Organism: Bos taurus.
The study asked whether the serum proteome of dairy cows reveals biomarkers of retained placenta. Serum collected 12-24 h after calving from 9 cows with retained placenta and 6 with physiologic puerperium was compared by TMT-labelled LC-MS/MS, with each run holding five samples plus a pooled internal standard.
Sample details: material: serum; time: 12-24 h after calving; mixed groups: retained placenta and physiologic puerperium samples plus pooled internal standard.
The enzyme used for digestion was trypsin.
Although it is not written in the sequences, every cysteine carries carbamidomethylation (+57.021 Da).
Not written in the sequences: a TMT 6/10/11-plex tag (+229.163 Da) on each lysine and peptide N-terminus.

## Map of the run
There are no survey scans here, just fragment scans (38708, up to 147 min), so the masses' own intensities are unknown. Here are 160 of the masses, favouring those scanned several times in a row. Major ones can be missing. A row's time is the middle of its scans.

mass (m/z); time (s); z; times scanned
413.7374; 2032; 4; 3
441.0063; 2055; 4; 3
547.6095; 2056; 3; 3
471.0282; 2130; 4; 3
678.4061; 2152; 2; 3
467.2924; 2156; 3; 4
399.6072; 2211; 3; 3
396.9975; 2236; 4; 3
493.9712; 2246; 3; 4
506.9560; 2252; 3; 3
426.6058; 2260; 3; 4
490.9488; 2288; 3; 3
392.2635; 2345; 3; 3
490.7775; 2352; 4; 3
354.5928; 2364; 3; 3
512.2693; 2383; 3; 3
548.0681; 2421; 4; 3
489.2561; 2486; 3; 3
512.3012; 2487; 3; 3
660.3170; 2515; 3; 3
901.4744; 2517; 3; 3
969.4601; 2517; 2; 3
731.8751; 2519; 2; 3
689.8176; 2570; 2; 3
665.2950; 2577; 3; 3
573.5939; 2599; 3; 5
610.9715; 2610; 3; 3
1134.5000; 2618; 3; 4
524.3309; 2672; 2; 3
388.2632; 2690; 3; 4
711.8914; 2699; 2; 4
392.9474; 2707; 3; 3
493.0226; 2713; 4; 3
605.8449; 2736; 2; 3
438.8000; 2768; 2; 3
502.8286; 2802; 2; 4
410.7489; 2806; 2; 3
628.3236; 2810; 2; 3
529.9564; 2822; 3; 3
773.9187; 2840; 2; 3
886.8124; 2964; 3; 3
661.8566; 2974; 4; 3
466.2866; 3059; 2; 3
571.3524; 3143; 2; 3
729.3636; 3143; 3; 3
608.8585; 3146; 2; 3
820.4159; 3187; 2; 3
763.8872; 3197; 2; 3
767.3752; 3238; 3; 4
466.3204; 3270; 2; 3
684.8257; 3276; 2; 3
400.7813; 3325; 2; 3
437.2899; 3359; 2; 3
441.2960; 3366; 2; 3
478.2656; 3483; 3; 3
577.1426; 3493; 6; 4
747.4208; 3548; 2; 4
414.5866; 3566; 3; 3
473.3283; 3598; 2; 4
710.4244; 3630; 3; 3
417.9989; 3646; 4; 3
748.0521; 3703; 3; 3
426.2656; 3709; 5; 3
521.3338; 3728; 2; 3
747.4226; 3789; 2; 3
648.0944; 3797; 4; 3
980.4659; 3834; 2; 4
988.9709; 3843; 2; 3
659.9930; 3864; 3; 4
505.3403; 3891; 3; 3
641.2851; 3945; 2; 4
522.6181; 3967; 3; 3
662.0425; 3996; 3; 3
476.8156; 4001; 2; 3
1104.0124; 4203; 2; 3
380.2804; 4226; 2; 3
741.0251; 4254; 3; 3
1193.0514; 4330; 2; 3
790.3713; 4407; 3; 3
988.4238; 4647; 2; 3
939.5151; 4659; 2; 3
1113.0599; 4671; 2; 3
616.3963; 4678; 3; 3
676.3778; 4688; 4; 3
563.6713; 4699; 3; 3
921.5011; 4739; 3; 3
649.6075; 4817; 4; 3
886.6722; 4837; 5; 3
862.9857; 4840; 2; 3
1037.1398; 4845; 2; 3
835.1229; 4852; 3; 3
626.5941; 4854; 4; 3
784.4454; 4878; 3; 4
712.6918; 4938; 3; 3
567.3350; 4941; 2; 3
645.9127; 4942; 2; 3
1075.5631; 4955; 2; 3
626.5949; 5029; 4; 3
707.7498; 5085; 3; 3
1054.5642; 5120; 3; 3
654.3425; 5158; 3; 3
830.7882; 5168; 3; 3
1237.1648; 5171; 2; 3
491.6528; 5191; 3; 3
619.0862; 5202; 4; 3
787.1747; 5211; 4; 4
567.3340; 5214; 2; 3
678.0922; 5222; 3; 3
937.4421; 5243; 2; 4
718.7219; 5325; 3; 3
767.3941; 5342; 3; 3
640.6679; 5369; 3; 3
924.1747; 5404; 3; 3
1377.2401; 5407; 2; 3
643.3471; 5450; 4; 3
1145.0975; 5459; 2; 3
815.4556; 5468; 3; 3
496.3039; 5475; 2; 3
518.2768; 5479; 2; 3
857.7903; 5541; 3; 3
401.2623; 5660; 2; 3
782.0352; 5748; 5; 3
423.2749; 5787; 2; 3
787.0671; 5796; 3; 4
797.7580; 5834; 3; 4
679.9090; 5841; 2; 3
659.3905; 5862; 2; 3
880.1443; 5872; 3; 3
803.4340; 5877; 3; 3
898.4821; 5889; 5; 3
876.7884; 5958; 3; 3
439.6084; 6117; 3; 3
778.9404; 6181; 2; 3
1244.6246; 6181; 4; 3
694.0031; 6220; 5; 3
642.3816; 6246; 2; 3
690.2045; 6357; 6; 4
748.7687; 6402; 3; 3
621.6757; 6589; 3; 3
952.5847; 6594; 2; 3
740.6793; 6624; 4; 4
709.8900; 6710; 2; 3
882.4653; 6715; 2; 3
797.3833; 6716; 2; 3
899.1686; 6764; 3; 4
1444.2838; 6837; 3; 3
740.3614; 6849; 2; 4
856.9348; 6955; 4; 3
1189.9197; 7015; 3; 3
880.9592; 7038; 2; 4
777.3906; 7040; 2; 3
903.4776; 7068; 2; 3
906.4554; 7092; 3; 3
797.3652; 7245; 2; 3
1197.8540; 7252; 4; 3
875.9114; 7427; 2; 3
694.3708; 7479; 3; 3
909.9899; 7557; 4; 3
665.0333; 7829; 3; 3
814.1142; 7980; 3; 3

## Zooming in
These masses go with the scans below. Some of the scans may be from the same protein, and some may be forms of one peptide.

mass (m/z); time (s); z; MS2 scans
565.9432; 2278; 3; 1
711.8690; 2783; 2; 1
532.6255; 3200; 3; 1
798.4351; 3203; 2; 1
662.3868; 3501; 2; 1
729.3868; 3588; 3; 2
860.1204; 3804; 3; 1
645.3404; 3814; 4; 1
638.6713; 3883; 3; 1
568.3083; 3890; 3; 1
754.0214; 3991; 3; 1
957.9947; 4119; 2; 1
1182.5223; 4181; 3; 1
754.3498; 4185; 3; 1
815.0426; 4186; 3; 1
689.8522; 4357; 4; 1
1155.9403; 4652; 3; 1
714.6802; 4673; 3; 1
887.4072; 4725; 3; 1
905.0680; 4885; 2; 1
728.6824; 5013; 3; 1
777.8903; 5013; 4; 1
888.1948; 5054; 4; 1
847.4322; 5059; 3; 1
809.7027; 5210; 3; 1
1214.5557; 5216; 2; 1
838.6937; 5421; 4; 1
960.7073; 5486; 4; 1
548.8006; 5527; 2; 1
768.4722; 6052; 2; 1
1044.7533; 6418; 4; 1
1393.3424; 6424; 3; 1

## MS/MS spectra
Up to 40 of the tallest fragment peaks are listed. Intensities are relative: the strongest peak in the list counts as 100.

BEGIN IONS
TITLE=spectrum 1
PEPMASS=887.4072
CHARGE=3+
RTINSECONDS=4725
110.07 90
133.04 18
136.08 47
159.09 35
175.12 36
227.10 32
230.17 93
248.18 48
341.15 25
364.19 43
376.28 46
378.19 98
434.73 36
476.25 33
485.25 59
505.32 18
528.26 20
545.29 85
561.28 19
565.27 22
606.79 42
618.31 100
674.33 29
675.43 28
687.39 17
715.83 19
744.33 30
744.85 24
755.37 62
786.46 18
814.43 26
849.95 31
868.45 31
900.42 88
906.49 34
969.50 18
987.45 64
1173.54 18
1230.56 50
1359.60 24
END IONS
Leading candidate: SWDHLTCTAEGWSPEEPCLR [99%]
Protein: Complement factor H (CFH, Q28085)
Ions assigned:
175.12: y1
545.29: y4
674.33: y5
900.42: y7
987.45: y8
1173.54: y9
1359.60: y11
618.31: b3
755.37: b4
378.19: b4²⁺
868.45: b5
434.73: b5²⁺
969.50: b6
485.25: b6²⁺
565.27: b7²⁺
715.83: b10²⁺
744.33: b11²⁺
528.26: y4-NH3
476.25: b6-H2O²⁺
606.79: b8-H2O²⁺
227.10: internal PE
110.07: imm. H
133.04: imm. C(cam)
159.09: imm. W
230.17: tag ion

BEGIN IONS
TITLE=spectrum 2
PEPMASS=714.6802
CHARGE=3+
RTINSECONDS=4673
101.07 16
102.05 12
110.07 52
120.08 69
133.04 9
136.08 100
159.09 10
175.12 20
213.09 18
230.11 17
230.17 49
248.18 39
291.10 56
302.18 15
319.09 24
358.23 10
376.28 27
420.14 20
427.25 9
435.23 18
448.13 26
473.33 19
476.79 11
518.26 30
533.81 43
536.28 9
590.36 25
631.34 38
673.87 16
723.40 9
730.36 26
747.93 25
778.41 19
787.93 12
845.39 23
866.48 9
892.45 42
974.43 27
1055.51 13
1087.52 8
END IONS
Leading candidate: QCIFNYLEN(deam)GHTPYR [99%]
Protein: Complement factor H (CFH, Q28085)
Ions assigned:
175.12: y1
435.23: y3
536.28: y4
730.36: y6
845.39: y7
974.43: y8
1087.52: y9
358.23: b1
518.26: b2
631.34: b3
778.41: b4
892.45: b5
1055.51: b6
101.07: imm. Q
102.05: imm. E
110.07: imm. H
120.08: imm. F
133.04: imm. C(cam)
136.08: imm. Y
230.17: tag ion

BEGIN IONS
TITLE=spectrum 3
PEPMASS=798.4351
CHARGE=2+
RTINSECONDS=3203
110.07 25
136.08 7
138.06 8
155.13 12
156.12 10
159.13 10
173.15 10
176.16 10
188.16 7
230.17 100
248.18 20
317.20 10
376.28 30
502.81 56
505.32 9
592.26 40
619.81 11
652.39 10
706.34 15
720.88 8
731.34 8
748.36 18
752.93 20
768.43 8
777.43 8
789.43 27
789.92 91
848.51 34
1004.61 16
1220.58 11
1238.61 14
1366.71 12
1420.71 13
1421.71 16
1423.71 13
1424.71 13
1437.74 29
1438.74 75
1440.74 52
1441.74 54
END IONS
Leading candidate: SCDRPVFEK [99%]
Protein: Complement factor H (CFH, Q28085)
Ions assigned:
376.28: y1
505.32: y2
652.39: y3
848.51: y5
1004.61: y6
502.81: y6²⁺
317.20: b1
592.26: b3
748.36: b4
1220.58: b8
731.34: b4-NH3
789.43: prec-H2O²⁺
789.92: prec-NH3²⁺
230.17: tag ion

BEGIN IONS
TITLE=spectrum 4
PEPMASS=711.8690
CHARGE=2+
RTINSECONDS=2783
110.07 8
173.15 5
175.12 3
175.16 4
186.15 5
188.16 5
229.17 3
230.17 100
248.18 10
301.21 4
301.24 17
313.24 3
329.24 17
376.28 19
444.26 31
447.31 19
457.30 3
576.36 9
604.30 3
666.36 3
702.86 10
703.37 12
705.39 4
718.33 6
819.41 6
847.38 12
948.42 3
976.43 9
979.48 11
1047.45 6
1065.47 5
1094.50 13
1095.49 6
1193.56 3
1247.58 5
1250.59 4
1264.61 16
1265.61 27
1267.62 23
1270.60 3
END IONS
Leading candidate: VDCNEEAK [99%]
Protein: Complement factor H (CFH, Q28085)
Ions assigned:
376.28: y1
447.31: y2
576.36: y3
705.39: y4
979.48: y6
1094.50: y7
329.24: b1
444.26: b2
604.30: b3
718.33: b4
847.38: b5
976.43: b6
1047.45: b7
301.24: a1
948.42: a6
702.86: prec-H2O²⁺
703.37: prec-NH3²⁺
230.17: tag ion

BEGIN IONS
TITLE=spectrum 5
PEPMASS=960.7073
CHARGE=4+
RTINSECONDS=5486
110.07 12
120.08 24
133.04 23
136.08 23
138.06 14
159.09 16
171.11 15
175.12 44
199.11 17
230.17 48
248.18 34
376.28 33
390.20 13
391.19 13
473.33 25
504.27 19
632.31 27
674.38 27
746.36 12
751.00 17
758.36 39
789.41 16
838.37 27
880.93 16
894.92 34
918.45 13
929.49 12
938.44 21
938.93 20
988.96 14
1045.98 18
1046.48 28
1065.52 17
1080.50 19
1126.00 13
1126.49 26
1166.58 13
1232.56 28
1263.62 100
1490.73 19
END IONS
Leading candidate: CLGGEWSRPQDCISTNCVNLPTFEDAVLTDR [99%]
Protein: Complement factor H (CFH, Q28085)
Ions assigned:
175.12: y1
391.19: y3
504.27: y4
674.38: y6
789.41: y7
918.45: y8
1065.52: y9
1166.58: y10
1263.62: y11
632.31: y11²⁺
1490.73: y13
390.20: b1
746.36: b5
758.36: b11²⁺
838.37: b12²⁺
894.92: b13²⁺
938.44: b14²⁺
988.96: b15²⁺
1045.98: b16²⁺
1126.00: b17²⁺
1232.56: b19²⁺
171.11: internal LG
199.11: internal PT
120.08: imm. F
133.04: imm. C(cam)
159.09: imm. W
230.17: tag ion
1046.48: b16²⁺+i
1126.49: b17²⁺+i

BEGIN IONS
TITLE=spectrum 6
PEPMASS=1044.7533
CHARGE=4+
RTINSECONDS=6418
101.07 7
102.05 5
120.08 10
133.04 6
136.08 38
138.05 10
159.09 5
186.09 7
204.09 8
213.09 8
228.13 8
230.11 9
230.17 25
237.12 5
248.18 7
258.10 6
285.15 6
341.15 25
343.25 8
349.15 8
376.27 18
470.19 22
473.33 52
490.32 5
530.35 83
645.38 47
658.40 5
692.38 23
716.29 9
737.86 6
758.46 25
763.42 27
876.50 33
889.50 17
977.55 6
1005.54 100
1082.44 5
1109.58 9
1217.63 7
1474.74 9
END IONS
Leading candidate: IFSDALEPDQEYTYGQVVQFECNSGYM(ox)LDGPK at M+1 [45%]; IFSDALEP(ox)DQEYTYGQVVQFECNSGYMLDGPK at M+1 [40%]
Protein: Complement factor H (CFH, Q28085)
Ions assigned (first sequence):
376.27: y1
473.33: y2
530.35: y3
645.38: y4
758.46: y5
343.25: b1
490.32: b2
692.38: b4
763.42: b5
876.50: b6
1005.54: b7
1217.63: b9
977.55: a7
186.09: internal GQ
213.09: internal PD
228.13: internal QV
285.15: internal GQV
341.15: internal PDQ
349.15: internal YGQ
470.19: internal EPDQ
101.07: imm. Q
102.05: imm. E
120.08: imm. F
133.04: imm. C(cam)
136.08: imm. Y
230.17: tag ion

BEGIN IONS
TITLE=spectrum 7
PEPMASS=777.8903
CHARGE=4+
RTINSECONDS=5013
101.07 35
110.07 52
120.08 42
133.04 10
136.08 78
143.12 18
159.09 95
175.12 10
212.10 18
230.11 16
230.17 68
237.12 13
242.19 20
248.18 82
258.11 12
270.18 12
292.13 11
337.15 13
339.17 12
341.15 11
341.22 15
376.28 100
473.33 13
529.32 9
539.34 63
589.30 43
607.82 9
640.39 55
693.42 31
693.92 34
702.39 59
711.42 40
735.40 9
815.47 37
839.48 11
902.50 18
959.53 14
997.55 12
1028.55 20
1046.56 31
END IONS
Leading candidate: ETEILSGSWTEQTYQEGTQATYK [99%]
Protein: Complement factor H (CFH, Q28085)
Ions assigned:
376.28: y1
539.34: y2
640.39: y3
711.42: y4
839.48: y5
997.55: y7
589.30: b3
702.39: b4
815.47: b5
902.50: b6
959.53: b7
1046.56: b8
1028.55: b8-H2O
212.10: internal QT-H2O
230.11: internal QT
258.11: internal EQ
292.13: internal YQ
101.07: imm. Q
136.08: imm. Y
159.09: imm. W
230.17: tag ion

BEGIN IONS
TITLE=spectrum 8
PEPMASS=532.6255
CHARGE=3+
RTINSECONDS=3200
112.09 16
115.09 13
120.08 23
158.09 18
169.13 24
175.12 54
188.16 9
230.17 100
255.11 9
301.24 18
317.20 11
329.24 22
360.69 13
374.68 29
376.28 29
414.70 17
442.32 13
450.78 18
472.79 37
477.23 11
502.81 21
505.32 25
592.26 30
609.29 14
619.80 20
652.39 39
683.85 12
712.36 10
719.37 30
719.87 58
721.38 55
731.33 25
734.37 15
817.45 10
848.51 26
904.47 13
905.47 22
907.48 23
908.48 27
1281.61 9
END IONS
The same neutral mass as scan 3, at another charge and at about the same time. Shared peaks include that scan's b1, b3, y1, y2, y3, y5 and y6²⁺.
Leading candidate: SCDRPVFEK [99%]
Protein: Complement factor H (CFH, Q28085)
Ions assigned:
376.28: y1
505.32: y2
652.39: y3
848.51: y5
502.81: y6²⁺
317.20: b1
477.23: b2
592.26: b3
374.68: b4²⁺
731.33: b4-NH3
414.70: b5-NH3²⁺
112.09: imm. R-NH3
120.08: imm. F
230.17: tag ion

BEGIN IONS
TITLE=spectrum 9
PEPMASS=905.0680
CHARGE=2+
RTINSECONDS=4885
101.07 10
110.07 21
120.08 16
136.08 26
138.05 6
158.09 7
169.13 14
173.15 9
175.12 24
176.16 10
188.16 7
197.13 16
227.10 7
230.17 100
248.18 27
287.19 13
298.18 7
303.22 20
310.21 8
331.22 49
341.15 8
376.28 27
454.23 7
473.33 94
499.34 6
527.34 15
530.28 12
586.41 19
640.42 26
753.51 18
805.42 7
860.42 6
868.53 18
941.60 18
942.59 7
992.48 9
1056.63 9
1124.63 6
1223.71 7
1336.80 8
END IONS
Leading candidate: TPVILN(deam)GQAVLPK [99%]
Protein: Complement factor H (CFH, Q28085)
Ions assigned:
376.28: y1
473.33: y2
586.41: y3
941.60: y7
1056.63: y8
331.22: b1
527.34: b3
640.42: b4
753.51: b5
868.53: b6
1336.80: b11
303.22: a1
499.34: a3
169.13: internal PV-CO
197.13: internal PV
310.21: internal PVI
101.07: imm. Q
230.17: tag ion

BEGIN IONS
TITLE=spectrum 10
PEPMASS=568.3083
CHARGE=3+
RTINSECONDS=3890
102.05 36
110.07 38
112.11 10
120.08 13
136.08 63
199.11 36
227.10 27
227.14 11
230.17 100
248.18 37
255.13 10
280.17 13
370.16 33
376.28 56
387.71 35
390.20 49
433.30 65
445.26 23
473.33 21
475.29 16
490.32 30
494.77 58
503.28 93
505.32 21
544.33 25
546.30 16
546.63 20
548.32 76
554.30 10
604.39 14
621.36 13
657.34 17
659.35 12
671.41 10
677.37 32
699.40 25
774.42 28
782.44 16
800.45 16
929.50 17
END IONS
Leading candidate: CLPVTEPEN(deam)GK [99%]
Protein: Complement factor H (CFH, Q28085)
Ions assigned:
376.28: y1
433.30: y2
548.32: y3
677.37: y4
774.42: y5
387.71: y5²⁺
390.20: b1
503.28: b2
699.40: b4
800.45: b5
929.50: b6
659.35: y4-H2O
782.44: b5-H2O
475.29: a2
671.41: a4
199.11: internal EP-CO
227.10: internal EP
102.05: imm. E
230.17: tag ion

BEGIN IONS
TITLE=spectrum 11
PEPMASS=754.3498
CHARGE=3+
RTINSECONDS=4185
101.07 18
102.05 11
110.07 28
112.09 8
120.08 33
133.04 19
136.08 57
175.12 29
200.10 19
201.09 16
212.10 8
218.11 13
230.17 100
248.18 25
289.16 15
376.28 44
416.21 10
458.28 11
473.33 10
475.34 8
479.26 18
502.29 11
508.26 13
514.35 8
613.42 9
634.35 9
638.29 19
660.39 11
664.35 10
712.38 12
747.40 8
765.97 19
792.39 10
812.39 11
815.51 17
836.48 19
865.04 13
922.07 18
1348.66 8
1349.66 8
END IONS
Leading candidate: LN(deam)DRLDYECVDGYENR [80%]
Protein: Complement factor H (CFH, Q28085), if the peptide is right
Ions assigned:
175.12: y1
289.16: y2
638.29: y5
458.28: b2
479.26: b6²⁺
712.38: b4-NH3
102.05: imm. E
112.09: imm. R-NH3
133.04: imm. C(cam)
136.08: imm. Y
230.17: tag ion

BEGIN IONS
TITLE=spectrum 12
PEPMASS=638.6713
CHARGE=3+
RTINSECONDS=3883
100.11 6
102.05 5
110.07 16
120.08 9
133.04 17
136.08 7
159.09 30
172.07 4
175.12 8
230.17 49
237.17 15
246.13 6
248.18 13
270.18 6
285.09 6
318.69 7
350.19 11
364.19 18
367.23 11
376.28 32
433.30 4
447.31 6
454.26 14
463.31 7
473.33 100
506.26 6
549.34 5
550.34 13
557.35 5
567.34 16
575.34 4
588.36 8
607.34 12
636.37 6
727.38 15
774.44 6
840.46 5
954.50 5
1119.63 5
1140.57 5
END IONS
Leading candidate: HSICINGEWDPK [99%]
Protein: Complement factor H (CFH, Q28085)
Ions assigned:
376.28: y1
473.33: y2
237.17: y2²⁺
588.36: y3
774.44: y4
367.23: b1
454.26: b2
567.34: b3
727.38: b4
364.19: b4²⁺
840.46: b5
954.50: b6
1140.57: b8
549.34: b3-H2O
172.07: internal NG
102.05: imm. E
110.07: imm. H
133.04: imm. C(cam)
159.09: imm. W
230.17: tag ion

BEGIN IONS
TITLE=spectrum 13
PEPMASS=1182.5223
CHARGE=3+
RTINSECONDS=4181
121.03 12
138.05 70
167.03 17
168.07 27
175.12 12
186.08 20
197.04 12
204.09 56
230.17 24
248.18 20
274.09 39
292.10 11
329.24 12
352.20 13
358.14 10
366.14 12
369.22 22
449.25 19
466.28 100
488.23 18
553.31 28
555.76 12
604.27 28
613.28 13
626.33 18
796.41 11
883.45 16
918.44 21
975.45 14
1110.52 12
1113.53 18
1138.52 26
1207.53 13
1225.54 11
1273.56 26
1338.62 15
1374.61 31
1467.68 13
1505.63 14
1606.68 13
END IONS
Leading candidate: VHCYEGYSLQ(deam)NDQNTMTCTESGWSPPPR at M+1 [25%]; VHCYEGYSLQNDQNTMTCTESGWSPPPR at M+2 [25%]; VHCYEGYSLQNDQN(deam)TMTCTESGWSPPPR at M+1 [25%]; VHCYEGYSLQN(deam)DQNTMTCTESGWSPPPR at M+1 [10%]
Protein: a variant or close relative of Complement factor H (CFH, Q28085)
Ions assigned (first sequence):
175.12: y1
369.22: y3
466.28: y4
553.31: y5
796.41: y7
883.45: y8
1113.53: y10
1273.56: y11
1374.61: y12
329.24: b1
626.33: b3
918.44: b5
975.45: b6
488.23: b6²⁺
1138.52: b7
1225.54: b8
613.28: b8²⁺
1338.62: b9
1467.68: b10
352.20: y3-NH3
449.25: y4-NH3
1207.53: b8-H2O
604.27: b8-H2O²⁺
1110.52: a7
358.14: internal NDQ
230.17: tag ion

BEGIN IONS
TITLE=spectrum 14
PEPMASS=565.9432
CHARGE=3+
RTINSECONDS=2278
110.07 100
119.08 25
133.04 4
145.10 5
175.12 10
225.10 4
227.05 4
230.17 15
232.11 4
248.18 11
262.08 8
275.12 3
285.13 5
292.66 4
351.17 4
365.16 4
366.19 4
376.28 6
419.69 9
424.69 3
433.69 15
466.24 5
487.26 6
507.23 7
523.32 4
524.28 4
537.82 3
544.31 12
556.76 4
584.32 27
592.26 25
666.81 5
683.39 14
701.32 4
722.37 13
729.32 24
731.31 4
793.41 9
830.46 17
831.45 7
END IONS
Leading candidate: SCDHHFVPPSQR [99%]
Protein: Complement factor H (CFH, Q28085)
Ions assigned:
175.12: y1
487.26: y4
584.32: y5
292.66: y5²⁺
683.39: y6
830.46: y7
592.26: b3
729.32: b4
365.16: b4²⁺
433.69: b5²⁺
507.23: b6²⁺
556.76: b7²⁺
424.69: b5-H2O²⁺
701.32: a4
275.12: internal HH
285.13: internal HF
110.07: imm. H
133.04: imm. C(cam)
230.17: tag ion

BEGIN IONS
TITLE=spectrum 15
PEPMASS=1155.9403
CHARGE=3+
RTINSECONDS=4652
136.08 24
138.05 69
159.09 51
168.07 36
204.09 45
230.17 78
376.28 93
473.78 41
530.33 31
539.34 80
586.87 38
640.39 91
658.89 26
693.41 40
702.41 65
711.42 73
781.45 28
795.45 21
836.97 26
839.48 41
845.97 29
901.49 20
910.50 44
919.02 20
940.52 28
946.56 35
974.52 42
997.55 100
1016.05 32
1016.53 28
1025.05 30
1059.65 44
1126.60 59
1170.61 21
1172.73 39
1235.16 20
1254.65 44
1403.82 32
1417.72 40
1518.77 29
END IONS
Against scan 7, this peptide measures about 357.27 Da heavier. Shared peaks include that scan's y1, y2, y3, y4, y5 and y7. Shifted by that mass: scan 7's b3 to 946.56 (b4 here), b4 to 1059.65 (b5 here), b5 to 1172.73 (b6 here), b8 to 1403.82 (b9 here).
Leading candidate: KETEILSGSWTEQTYQEGTQATYK [99%]
Protein: Complement factor H (CFH, Q28085)
Ions assigned:
376.28: y1
539.34: y2
640.39: y3
711.42: y4
839.48: y5
940.52: y6
997.55: y7
1126.60: y8
1254.65: y9
1417.72: y10
1518.77: y11
946.56: b4
473.78: b4²⁺
1059.65: b5
530.33: b5²⁺
1172.73: b6
586.87: b6²⁺
658.89: b8²⁺
1403.82: b9
702.41: b9²⁺
795.45: b10²⁺
845.97: b11²⁺
910.50: b12²⁺
974.52: b13²⁺
1025.05: b14²⁺
1170.61: b16²⁺
693.41: y4-H2O
836.97: b11-H2O²⁺
901.49: b12-H2O²⁺
1016.05: b14-H2O²⁺
1016.53: b14-NH3²⁺
136.08: imm. Y
159.09: imm. W
230.17: tag ion

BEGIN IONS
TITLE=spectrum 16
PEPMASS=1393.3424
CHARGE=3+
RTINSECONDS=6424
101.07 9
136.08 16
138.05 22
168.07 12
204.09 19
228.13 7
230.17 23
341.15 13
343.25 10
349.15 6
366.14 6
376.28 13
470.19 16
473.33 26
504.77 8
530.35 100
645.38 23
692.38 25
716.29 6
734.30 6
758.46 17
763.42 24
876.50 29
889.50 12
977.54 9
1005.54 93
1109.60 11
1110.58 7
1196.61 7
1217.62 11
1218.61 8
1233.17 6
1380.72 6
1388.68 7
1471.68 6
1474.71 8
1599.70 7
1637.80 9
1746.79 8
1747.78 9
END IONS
Leading candidate: IFSDALEP(ox)DQEYTYGQVVQFECNSGYMLDGPK at M+3 [65%]; IFSDALEPDQEYTYGQVVQFECNSGYM(ox)LDGPK at M+3 [20%]
Protein: Complement factor H (CFH, Q28085)
Ions assigned (first sequence):
376.28: y1
473.33: y2
530.35: y3
645.38: y4
758.46: y5
889.50: y6
1109.60: y8
1196.61: y9
1471.68: y23²⁺
343.25: b1
692.38: b4
763.42: b5
876.50: b6
1005.54: b7
228.13: internal QV
349.15: internal YGQ
101.07: imm. Q
136.08: imm. Y
230.17: tag ion

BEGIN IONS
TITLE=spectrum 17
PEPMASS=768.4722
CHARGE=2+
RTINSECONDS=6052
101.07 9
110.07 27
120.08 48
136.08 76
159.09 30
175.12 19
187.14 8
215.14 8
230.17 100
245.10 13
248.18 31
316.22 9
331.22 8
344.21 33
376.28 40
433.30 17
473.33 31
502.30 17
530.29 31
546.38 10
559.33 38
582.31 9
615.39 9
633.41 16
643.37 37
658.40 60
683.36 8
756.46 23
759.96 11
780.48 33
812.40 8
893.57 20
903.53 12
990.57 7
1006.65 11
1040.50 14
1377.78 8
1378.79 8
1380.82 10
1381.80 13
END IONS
Leading candidate: NWLIFSLGK [99%]
Protein: Mannose-binding protein C (MBL, O02659)
Ions assigned:
376.28: y1
433.30: y2
546.38: y3
633.41: y4
780.48: y5
893.57: y6
1006.65: y7
344.21: b1
530.29: b2
643.37: b3
756.46: b4
903.53: b5
990.57: b6
316.22: a1
502.30: a2
615.39: a3
759.96: prec-NH3²⁺
120.08: imm. F
159.09: imm. W
230.17: tag ion

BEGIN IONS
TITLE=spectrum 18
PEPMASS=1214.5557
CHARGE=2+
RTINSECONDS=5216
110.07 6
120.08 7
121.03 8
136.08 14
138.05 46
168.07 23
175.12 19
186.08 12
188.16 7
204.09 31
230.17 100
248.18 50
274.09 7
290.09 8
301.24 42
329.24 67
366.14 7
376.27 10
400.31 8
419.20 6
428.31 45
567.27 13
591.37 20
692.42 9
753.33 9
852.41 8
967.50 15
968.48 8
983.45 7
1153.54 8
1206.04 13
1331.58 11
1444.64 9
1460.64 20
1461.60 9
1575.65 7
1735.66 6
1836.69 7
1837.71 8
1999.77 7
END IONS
Leading candidate: VVYTCDEGYQMVGEMNFR at M+1 [99%]
Protein: Complement factor H (CFH, Q28085)
Ions assigned:
175.12: y1
567.27: y4
753.33: y6
852.41: y7
983.45: y8
1331.58: y11
1460.64: y12
1575.65: y13
1735.66: y14
1999.77: y16
329.24: b1
428.31: b2
591.37: b3
692.42: b4
1153.54: b8
1444.64: b10
419.20: y3-NH3
301.24: a1
400.31: a2
120.08: imm. F
136.08: imm. Y
230.17: tag ion

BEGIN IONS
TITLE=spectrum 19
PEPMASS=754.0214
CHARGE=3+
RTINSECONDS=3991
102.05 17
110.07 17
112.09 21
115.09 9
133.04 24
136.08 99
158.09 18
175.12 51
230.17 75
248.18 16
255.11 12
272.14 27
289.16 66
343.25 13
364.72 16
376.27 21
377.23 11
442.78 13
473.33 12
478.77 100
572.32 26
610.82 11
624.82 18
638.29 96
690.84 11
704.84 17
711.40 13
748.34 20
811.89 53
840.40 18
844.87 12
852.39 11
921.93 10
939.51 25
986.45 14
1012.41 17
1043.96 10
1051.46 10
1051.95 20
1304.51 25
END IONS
Leading candidate: LNDRLDYECVDGYENR [99%]
Protein: Complement factor H (CFH, Q28085)
Ions assigned:
175.12: y1
289.16: y2
638.29: y5
852.39: y7
1012.41: y8
1304.51: y10
844.87: y13²⁺
343.25: b1
572.32: b3
364.72: b4²⁺
478.77: b6²⁺
624.82: b8²⁺
704.84: b9²⁺
811.89: b11²⁺
840.40: b12²⁺
921.93: b13²⁺
986.45: b14²⁺
158.09: y1-NH3
272.14: y2-NH3
711.40: b4-NH3
939.51: b6-NH3
748.34: prec-NH3³⁺
102.05: imm. E
112.09: imm. R-NH3
133.04: imm. C(cam)
136.08: imm. Y
230.17: tag ion

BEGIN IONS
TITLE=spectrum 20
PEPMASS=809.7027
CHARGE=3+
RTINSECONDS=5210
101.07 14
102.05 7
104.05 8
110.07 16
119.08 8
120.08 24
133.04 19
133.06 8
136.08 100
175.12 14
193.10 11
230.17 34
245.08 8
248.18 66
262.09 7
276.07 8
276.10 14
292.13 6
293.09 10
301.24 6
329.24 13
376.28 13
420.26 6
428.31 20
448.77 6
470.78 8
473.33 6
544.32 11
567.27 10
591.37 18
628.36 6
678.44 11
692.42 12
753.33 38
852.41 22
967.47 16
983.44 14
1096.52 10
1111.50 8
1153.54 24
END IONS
Leading candidate: VVYTCDEGYQMVGEMNFR [99%]
Protein: Complement factor H (CFH, Q28085)
Ions assigned:
175.12: y1
567.27: y4
753.33: y6
852.41: y7
983.44: y8
1111.50: y9
329.24: b1
428.31: b2
591.37: b3
692.42: b4
967.47: b6
1096.52: b7
1153.54: b8
301.24: a1
245.08: internal DE
262.09: internal TC
276.07: internal CD
292.13: internal YQ
101.07: imm. Q
102.05: imm. E
104.05: imm. M
120.08: imm. F
133.04: imm. C(cam)
136.08: imm. Y
230.17: tag ion

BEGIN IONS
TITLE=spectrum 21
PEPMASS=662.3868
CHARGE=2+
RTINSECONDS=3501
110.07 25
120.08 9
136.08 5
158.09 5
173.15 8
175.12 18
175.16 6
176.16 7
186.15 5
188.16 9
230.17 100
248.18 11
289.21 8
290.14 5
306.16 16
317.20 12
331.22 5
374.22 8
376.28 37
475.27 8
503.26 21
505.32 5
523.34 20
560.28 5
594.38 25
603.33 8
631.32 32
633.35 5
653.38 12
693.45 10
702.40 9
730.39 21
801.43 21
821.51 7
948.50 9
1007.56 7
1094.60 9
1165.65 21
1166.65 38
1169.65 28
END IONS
Leading candidate: SGEQVAFK [99%]
Protein: Complement factor H (CFH, Q28085)
Ions assigned:
376.28: y1
523.34: y2
594.38: y3
693.45: y4
821.51: y5
317.20: b1
374.22: b2
503.26: b3
631.32: b4
730.39: b5
801.43: b6
948.50: b7
289.21: a1
475.27: a3
603.33: a4
702.40: a5
653.38: prec-H2O²⁺
120.08: imm. F
230.17: tag ion

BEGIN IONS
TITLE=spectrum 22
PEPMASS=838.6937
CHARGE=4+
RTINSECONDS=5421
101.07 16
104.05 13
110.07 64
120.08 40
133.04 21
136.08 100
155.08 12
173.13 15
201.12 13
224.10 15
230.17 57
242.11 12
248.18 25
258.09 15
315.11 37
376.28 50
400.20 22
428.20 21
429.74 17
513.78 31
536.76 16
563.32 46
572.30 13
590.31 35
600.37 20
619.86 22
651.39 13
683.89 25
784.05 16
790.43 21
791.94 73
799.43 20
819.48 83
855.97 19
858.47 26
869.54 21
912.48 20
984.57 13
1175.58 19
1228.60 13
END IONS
Leading candidate: WSSPPQCVGLPCGLPPYIQN(deam)GVISHK at M+1 [90%]
Protein: a variant or close relative of Complement factor H (CFH, Q28085)
Ions assigned:
376.28: y1
600.37: y3
869.54: y6
984.57: y7
791.94: y12²⁺
590.31: b3
912.48: b6
1228.60: b9
572.30: b3-H2O
315.11: internal PCG
428.20: internal GLPC
101.07: imm. Q
110.07: imm. H
133.04: imm. C(cam)
136.08: imm. Y
230.17: tag ion

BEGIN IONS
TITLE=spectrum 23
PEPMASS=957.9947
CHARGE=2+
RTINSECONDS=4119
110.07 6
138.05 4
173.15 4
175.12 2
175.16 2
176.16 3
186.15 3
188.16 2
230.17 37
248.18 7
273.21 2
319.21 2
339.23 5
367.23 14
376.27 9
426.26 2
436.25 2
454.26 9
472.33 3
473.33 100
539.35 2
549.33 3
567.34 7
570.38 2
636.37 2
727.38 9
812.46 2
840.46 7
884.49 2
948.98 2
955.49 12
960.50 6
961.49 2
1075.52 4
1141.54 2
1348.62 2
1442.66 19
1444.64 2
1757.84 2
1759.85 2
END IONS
Compared with scan 12, the neutral mass is about 0.98 Da heavier. The peaks in common include scan 12's b1, b2, b3, b4, b5, y1 and y2. Moved by the same mass: that scan's b6 to 955.49, b8 to 1141.54.
Leading candidate: HSICIN(deam)GEWDPK [99%]
Protein: Complement factor H (CFH, Q28085)
Ions assigned:
376.27: y1
473.33: y2
960.50: y6
1075.52: y7
367.23: b1
454.26: b2
567.34: b3
727.38: b4
840.46: b5
955.49: b6
1141.54: b8
1442.66: b10
436.25: b2-H2O
549.33: b3-H2O
339.23: a1
426.26: a2
539.35: a3
948.98: prec-H2O²⁺
110.07: imm. H
230.17: tag ion

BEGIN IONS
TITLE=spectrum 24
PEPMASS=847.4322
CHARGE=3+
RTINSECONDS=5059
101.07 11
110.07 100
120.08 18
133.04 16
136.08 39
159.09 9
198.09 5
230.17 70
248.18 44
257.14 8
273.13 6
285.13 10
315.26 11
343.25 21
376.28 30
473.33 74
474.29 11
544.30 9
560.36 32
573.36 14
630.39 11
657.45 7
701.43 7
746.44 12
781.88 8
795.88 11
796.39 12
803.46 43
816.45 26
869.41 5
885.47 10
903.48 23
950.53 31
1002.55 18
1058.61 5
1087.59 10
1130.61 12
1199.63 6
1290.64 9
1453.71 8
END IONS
Leading candidate: IMVGADSVQCYHFGWSPK [99%]
Protein: Complement factor H (CFH, Q28085)
Ions assigned:
376.28: y1
473.33: y2
560.36: y3
746.44: y4
803.46: y5
950.53: y6
1087.59: y7
544.30: y7²⁺
343.25: b1
573.36: b3
630.39: b4
701.43: b5
816.45: b6
903.48: b7
1002.55: b8
1130.61: b9
1290.64: b10
1453.71: b11
795.88: b12²⁺
869.41: b13²⁺
885.47: b7-H2O
315.26: a1
257.14: internal HF-CO
285.13: internal HF
101.07: imm. Q
110.07: imm. H
120.08: imm. F
133.04: imm. C(cam)
136.08: imm. Y
159.09: imm. W
230.17: tag ion
796.39: b12²⁺+i

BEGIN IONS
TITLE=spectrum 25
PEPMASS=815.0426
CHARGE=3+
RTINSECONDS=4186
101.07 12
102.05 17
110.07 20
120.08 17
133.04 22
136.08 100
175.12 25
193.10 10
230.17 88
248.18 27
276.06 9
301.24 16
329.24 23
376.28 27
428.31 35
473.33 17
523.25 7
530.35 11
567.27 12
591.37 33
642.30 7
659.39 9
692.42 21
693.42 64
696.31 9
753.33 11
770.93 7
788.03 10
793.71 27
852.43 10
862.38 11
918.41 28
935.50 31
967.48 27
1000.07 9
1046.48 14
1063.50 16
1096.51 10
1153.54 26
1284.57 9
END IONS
Compared with scan 20, the neutral mass is about 16.02 Da heavier. The peaks in common include scan 20's b2, b3, b4, b6, b8, y1, y4 and y6.
Leading candidate: VVYTCDEGYQM(ox)VGEMNFR [90%]
Protein: Complement factor H (CFH, Q28085)
Ions assigned:
175.12: y1
567.27: y4
696.31: y5
753.33: y6
329.24: b1
428.31: b2
591.37: b3
692.42: b4
967.48: b6
1153.54: b8
1063.50: y9-CH4SO
301.24: a1
793.71: prec-CH4SO³⁺
276.06: internal CD
101.07: imm. Q
102.05: imm. E
120.08: imm. F
133.04: imm. C(cam)
136.08: imm. Y
230.17: tag ion

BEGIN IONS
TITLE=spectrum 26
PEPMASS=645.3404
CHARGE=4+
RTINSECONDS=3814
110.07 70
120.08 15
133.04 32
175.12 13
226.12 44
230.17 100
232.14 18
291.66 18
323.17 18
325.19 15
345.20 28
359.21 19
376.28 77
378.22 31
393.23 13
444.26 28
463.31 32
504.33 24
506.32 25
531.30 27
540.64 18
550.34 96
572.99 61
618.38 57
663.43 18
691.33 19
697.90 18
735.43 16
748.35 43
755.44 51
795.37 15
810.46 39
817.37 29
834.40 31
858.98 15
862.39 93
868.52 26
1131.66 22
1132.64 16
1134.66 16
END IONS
Leading candidate: DVSCGNPPQVENAIIHNQK [99%]
Protein: Complement factor H (CFH, Q28085)
Ions assigned:
376.28: y1
504.33: y2
618.38: y3
755.44: y4
378.22: y4²⁺
868.52: y5
697.90: y10²⁺
810.46: y12²⁺
540.64: y12³⁺
858.98: y13²⁺
572.99: y13³⁺
345.20: b1
444.26: b2
531.30: b3
691.33: b4
748.35: b5
862.39: b6
834.40: a6
226.12: internal PQ
323.17: internal PPQ
325.19: internal PQV
110.07: imm. H
133.04: imm. C(cam)
230.17: tag ion

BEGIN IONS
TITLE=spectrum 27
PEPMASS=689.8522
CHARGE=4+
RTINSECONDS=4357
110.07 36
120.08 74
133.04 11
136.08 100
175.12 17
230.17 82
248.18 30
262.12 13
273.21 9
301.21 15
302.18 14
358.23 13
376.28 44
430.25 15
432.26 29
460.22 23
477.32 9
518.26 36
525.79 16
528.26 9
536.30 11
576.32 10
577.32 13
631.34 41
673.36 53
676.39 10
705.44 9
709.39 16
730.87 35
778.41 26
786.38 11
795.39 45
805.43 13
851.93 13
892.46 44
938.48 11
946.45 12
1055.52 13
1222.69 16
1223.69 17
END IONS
Relative to scan 2, the neutral mass is about 614.36 Da heavier. The peaks in common include that scan's b1, b2, b3, b4, b5 and b6.
Leading candidate: QCIFNYLENGHTPYREEK [99%]
Protein: Complement factor H (CFH, Q28085)
Ions assigned:
376.28: y1
525.79: y6²⁺
576.32: y7²⁺
673.36: y9²⁺
358.23: b1
518.26: b2
631.34: b3
778.41: b4
892.46: b5
1055.52: b6
786.38: y11-NH3²⁺
262.12: internal FN
110.07: imm. H
120.08: imm. F
133.04: imm. C(cam)
136.08: imm. Y
230.17: tag ion

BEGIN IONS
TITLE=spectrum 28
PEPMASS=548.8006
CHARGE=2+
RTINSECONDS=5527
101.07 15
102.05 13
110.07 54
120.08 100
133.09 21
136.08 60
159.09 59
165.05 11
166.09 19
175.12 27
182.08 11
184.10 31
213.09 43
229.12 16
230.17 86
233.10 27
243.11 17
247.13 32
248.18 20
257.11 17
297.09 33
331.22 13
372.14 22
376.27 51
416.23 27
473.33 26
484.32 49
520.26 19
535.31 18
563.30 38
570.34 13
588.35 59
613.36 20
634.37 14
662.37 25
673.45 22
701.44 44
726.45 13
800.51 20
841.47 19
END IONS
Leading candidate: TLGSIVM(ox)M [70%]; TLGSIVMM(ox) [25%]
Protein: Complement factor H (CFH, Q28085)
Ions assigned (first sequence):
297.09: y2
331.22: b1
588.35: b4
701.44: b5
800.51: b6
233.10: y2-CH4SO
570.34: b4-H2O
473.33: a3
673.45: a5
230.17: tag ion

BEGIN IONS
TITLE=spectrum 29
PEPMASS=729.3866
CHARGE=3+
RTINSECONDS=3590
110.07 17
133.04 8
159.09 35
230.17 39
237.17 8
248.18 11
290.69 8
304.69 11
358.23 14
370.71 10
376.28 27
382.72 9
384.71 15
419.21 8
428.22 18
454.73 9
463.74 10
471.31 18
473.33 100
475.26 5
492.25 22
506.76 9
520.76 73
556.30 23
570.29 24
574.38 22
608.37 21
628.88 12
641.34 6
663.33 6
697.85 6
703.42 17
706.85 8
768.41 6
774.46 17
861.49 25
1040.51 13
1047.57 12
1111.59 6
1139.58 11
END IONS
Leading candidate: QIHCSAGGVWSAETPK [99%]
Protein: Complement factor H (CFH, Q28085)
Ions assigned:
376.28: y1
473.33: y2
237.17: y2²⁺
574.38: y3
703.42: y4
774.46: y5
861.49: y6
1047.57: y7
358.23: b1
471.31: b2
608.37: b3
304.69: b3²⁺
768.41: b4
384.71: b4²⁺
428.22: b5²⁺
463.74: b6²⁺
492.25: b7²⁺
1040.51: b8
520.76: b8²⁺
1139.58: b9
570.29: b9²⁺
663.33: b10²⁺
706.85: b11²⁺
419.21: b5-H2O²⁺
454.73: b6-H2O²⁺
697.85: b11-H2O²⁺
1111.59: a9
110.07: imm. H
133.04: imm. C(cam)
159.09: imm. W
230.17: tag ion

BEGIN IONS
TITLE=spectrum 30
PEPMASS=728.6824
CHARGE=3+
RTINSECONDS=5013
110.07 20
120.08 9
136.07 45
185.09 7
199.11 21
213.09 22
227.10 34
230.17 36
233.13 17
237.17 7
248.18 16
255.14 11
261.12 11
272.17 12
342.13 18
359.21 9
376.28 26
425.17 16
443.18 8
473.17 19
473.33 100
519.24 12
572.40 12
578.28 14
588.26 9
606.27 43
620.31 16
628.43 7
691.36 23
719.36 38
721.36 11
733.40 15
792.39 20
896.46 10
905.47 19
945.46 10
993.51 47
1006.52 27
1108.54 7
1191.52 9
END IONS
Leading candidate: ECSIPEMDPYLNAYPR [99%]
Protein: Complement factor H (CFH, Q28085)
Ions assigned:
272.17: y2
620.31: y5
733.40: y6
896.46: y7
993.51: y8
1108.54: y9
359.21: b1
519.24: b2
606.27: b3
719.36: b4
945.46: b6
1191.52: b8
255.14: y2-NH3
588.26: b3-H2O
578.28: a3
691.36: a4
473.17: internal PEMD
136.07: imm. Y
230.17: tag ion

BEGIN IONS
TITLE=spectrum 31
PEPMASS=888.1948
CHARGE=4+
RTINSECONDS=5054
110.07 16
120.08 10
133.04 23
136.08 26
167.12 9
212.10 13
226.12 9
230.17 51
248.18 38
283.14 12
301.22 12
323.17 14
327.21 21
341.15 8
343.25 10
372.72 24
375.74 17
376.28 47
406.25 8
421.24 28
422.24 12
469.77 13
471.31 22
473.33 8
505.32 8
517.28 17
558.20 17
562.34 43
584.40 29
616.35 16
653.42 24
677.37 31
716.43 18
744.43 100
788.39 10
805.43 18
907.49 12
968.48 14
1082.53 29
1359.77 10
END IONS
Leading candidate: IQLCPPPPQVPNACDM(ox)TTTVNYQDGEK at M+2 [70%]; IQLCPPPPQVP(ox)NACDMTTTVNYQDGEK at M+2 [10%]
Protein: Complement factor H (CFH, Q28085)
Ions assigned (first sequence):
376.28: y1
505.32: y2
562.34: y3
677.37: y4
805.43: y5
968.48: y6
1082.53: y7
343.25: b1
471.31: b2
584.40: b3
744.43: b4
1359.77: b10
788.39: y5-NH3
716.43: a4
212.10: internal PN
226.12: internal PQ
283.14: internal PNA
323.17: internal PPQ
422.24: internal PPQV
517.28: internal PPPPQ
558.20: internal PNACD
616.35: internal PPPPQV
133.04: imm. C(cam)
136.08: imm. Y
230.17: tag ion

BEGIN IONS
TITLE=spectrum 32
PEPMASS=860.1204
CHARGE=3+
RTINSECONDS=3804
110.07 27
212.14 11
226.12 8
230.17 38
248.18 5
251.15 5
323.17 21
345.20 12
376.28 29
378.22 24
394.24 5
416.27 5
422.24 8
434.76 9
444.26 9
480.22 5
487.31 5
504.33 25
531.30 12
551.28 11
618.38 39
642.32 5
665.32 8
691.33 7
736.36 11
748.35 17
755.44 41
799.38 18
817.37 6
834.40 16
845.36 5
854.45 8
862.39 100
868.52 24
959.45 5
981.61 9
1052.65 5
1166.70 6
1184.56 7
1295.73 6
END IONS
The same neutral mass as scan 26, at another charge and at about the same time. Shared peaks include that scan's b5, b6, y1, y2, y3, y4, y4²⁺ and y5.
Leading candidate: DVSCGNPPQVENAIIHNQK [99%]
Protein: Complement factor H (CFH, Q28085)
Ions assigned:
376.28: y1
504.33: y2
618.38: y3
755.44: y4
378.22: y4²⁺
868.52: y5
434.76: y5²⁺
981.61: y6
1052.65: y7
1295.73: y9
345.20: b1
444.26: b2
531.30: b3
691.33: b4
748.35: b5
862.39: b6
959.45: b7
1184.56: b9
487.31: y2-NH3
845.36: b6-NH3
416.27: a2
834.40: a6
854.45: prec-NH3³⁺
226.12: internal PQ
251.15: internal IH
323.17: internal PPQ
422.24: internal PPQV
551.28: internal PPQVE
665.32: internal PPQVEN
110.07: imm. H
230.17: tag ion

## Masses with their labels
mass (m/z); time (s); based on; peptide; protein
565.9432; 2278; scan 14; SCDHHFVPPSQR; CFH
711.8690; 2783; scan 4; VDCNEEAK; CFH
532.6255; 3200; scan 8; SCDRPVFEK; CFH
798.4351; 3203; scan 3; SCDRPVFEK; CFH
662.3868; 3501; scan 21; SGEQVAFK; CFH
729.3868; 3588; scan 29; QIHCSAGGVWSAETPK; CFH
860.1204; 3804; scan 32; DVSCGNPPQVENAIIHNQK; CFH
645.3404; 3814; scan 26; DVSCGNPPQVENAIIHNQK; CFH
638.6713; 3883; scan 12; HSICINGEWDPK; CFH
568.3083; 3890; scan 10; CLPVTEPEN(deam)GK; CFH
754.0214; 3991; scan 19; LNDRLDYECVDGYENR; CFH
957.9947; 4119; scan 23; HSICIN(deam)GEWDPK; CFH
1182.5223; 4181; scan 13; VHCYEGYSLQ(deam)NDQNTMTCTESGWSPPPR at M+1 (uncertain); a variant or close relative of CFH
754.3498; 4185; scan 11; LN(deam)DRLDYECVDGYENR (uncertain); CFH, if the peptide is right
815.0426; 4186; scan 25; VVYTCDEGYQM(ox)VGEMNFR; CFH
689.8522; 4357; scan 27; QCIFNYLENGHTPYREEK; CFH
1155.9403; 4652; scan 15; KETEILSGSWTEQTYQEGTQATYK; CFH
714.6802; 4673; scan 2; QCIFNYLEN(deam)GHTPYR; CFH
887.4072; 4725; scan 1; SWDHLTCTAEGWSPEEPCLR; CFH
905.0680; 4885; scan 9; TPVILN(deam)GQAVLPK; CFH
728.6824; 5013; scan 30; ECSIPEMDPYLNAYPR; CFH
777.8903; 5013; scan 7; ETEILSGSWTEQTYQEGTQATYK; CFH
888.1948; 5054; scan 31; IQLCPPPPQVPNACDM(ox)TTTVNYQDGEK at M+2 (site uncertain); CFH
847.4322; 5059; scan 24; IMVGADSVQCYHFGWSPK; CFH
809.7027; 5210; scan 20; VVYTCDEGYQMVGEMNFR; CFH
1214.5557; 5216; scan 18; VVYTCDEGYQMVGEMNFR at M+1; CFH
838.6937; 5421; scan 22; WSSPPQCVGLPCGLPPYIQN(deam)GVISHK at M+1; a variant or close relative of CFH
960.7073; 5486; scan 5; CLGGEWSRPQDCISTNCVNLPTFEDAVLTDR; CFH
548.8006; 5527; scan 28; TLGSIVM(ox)M (site uncertain); CFH
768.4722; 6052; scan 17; NWLIFSLGK; MBL
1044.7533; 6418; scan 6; IFSDALEPDQEYTYGQVVQFECNSGYM(ox)LDGPK at M+1 (site uncertain); CFH
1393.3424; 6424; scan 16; IFSDALEP(ox)DQEYTYGQVVQFECNSGYMLDGPK at M+3 (site uncertain); CFH

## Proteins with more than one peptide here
- Scans 1, 2, 3, 4, 5, 6, 7, 8, 9, 10, 12, 13, 14, 15, 16, 18, 19, 20, 21, 22, 23, 24, 25, 26, 27, 28, 29, 30, 31 and 32: 24 peptides of Complement factor H (CFH, Q28085) or of its close relatives. Scan 11 may belong here too.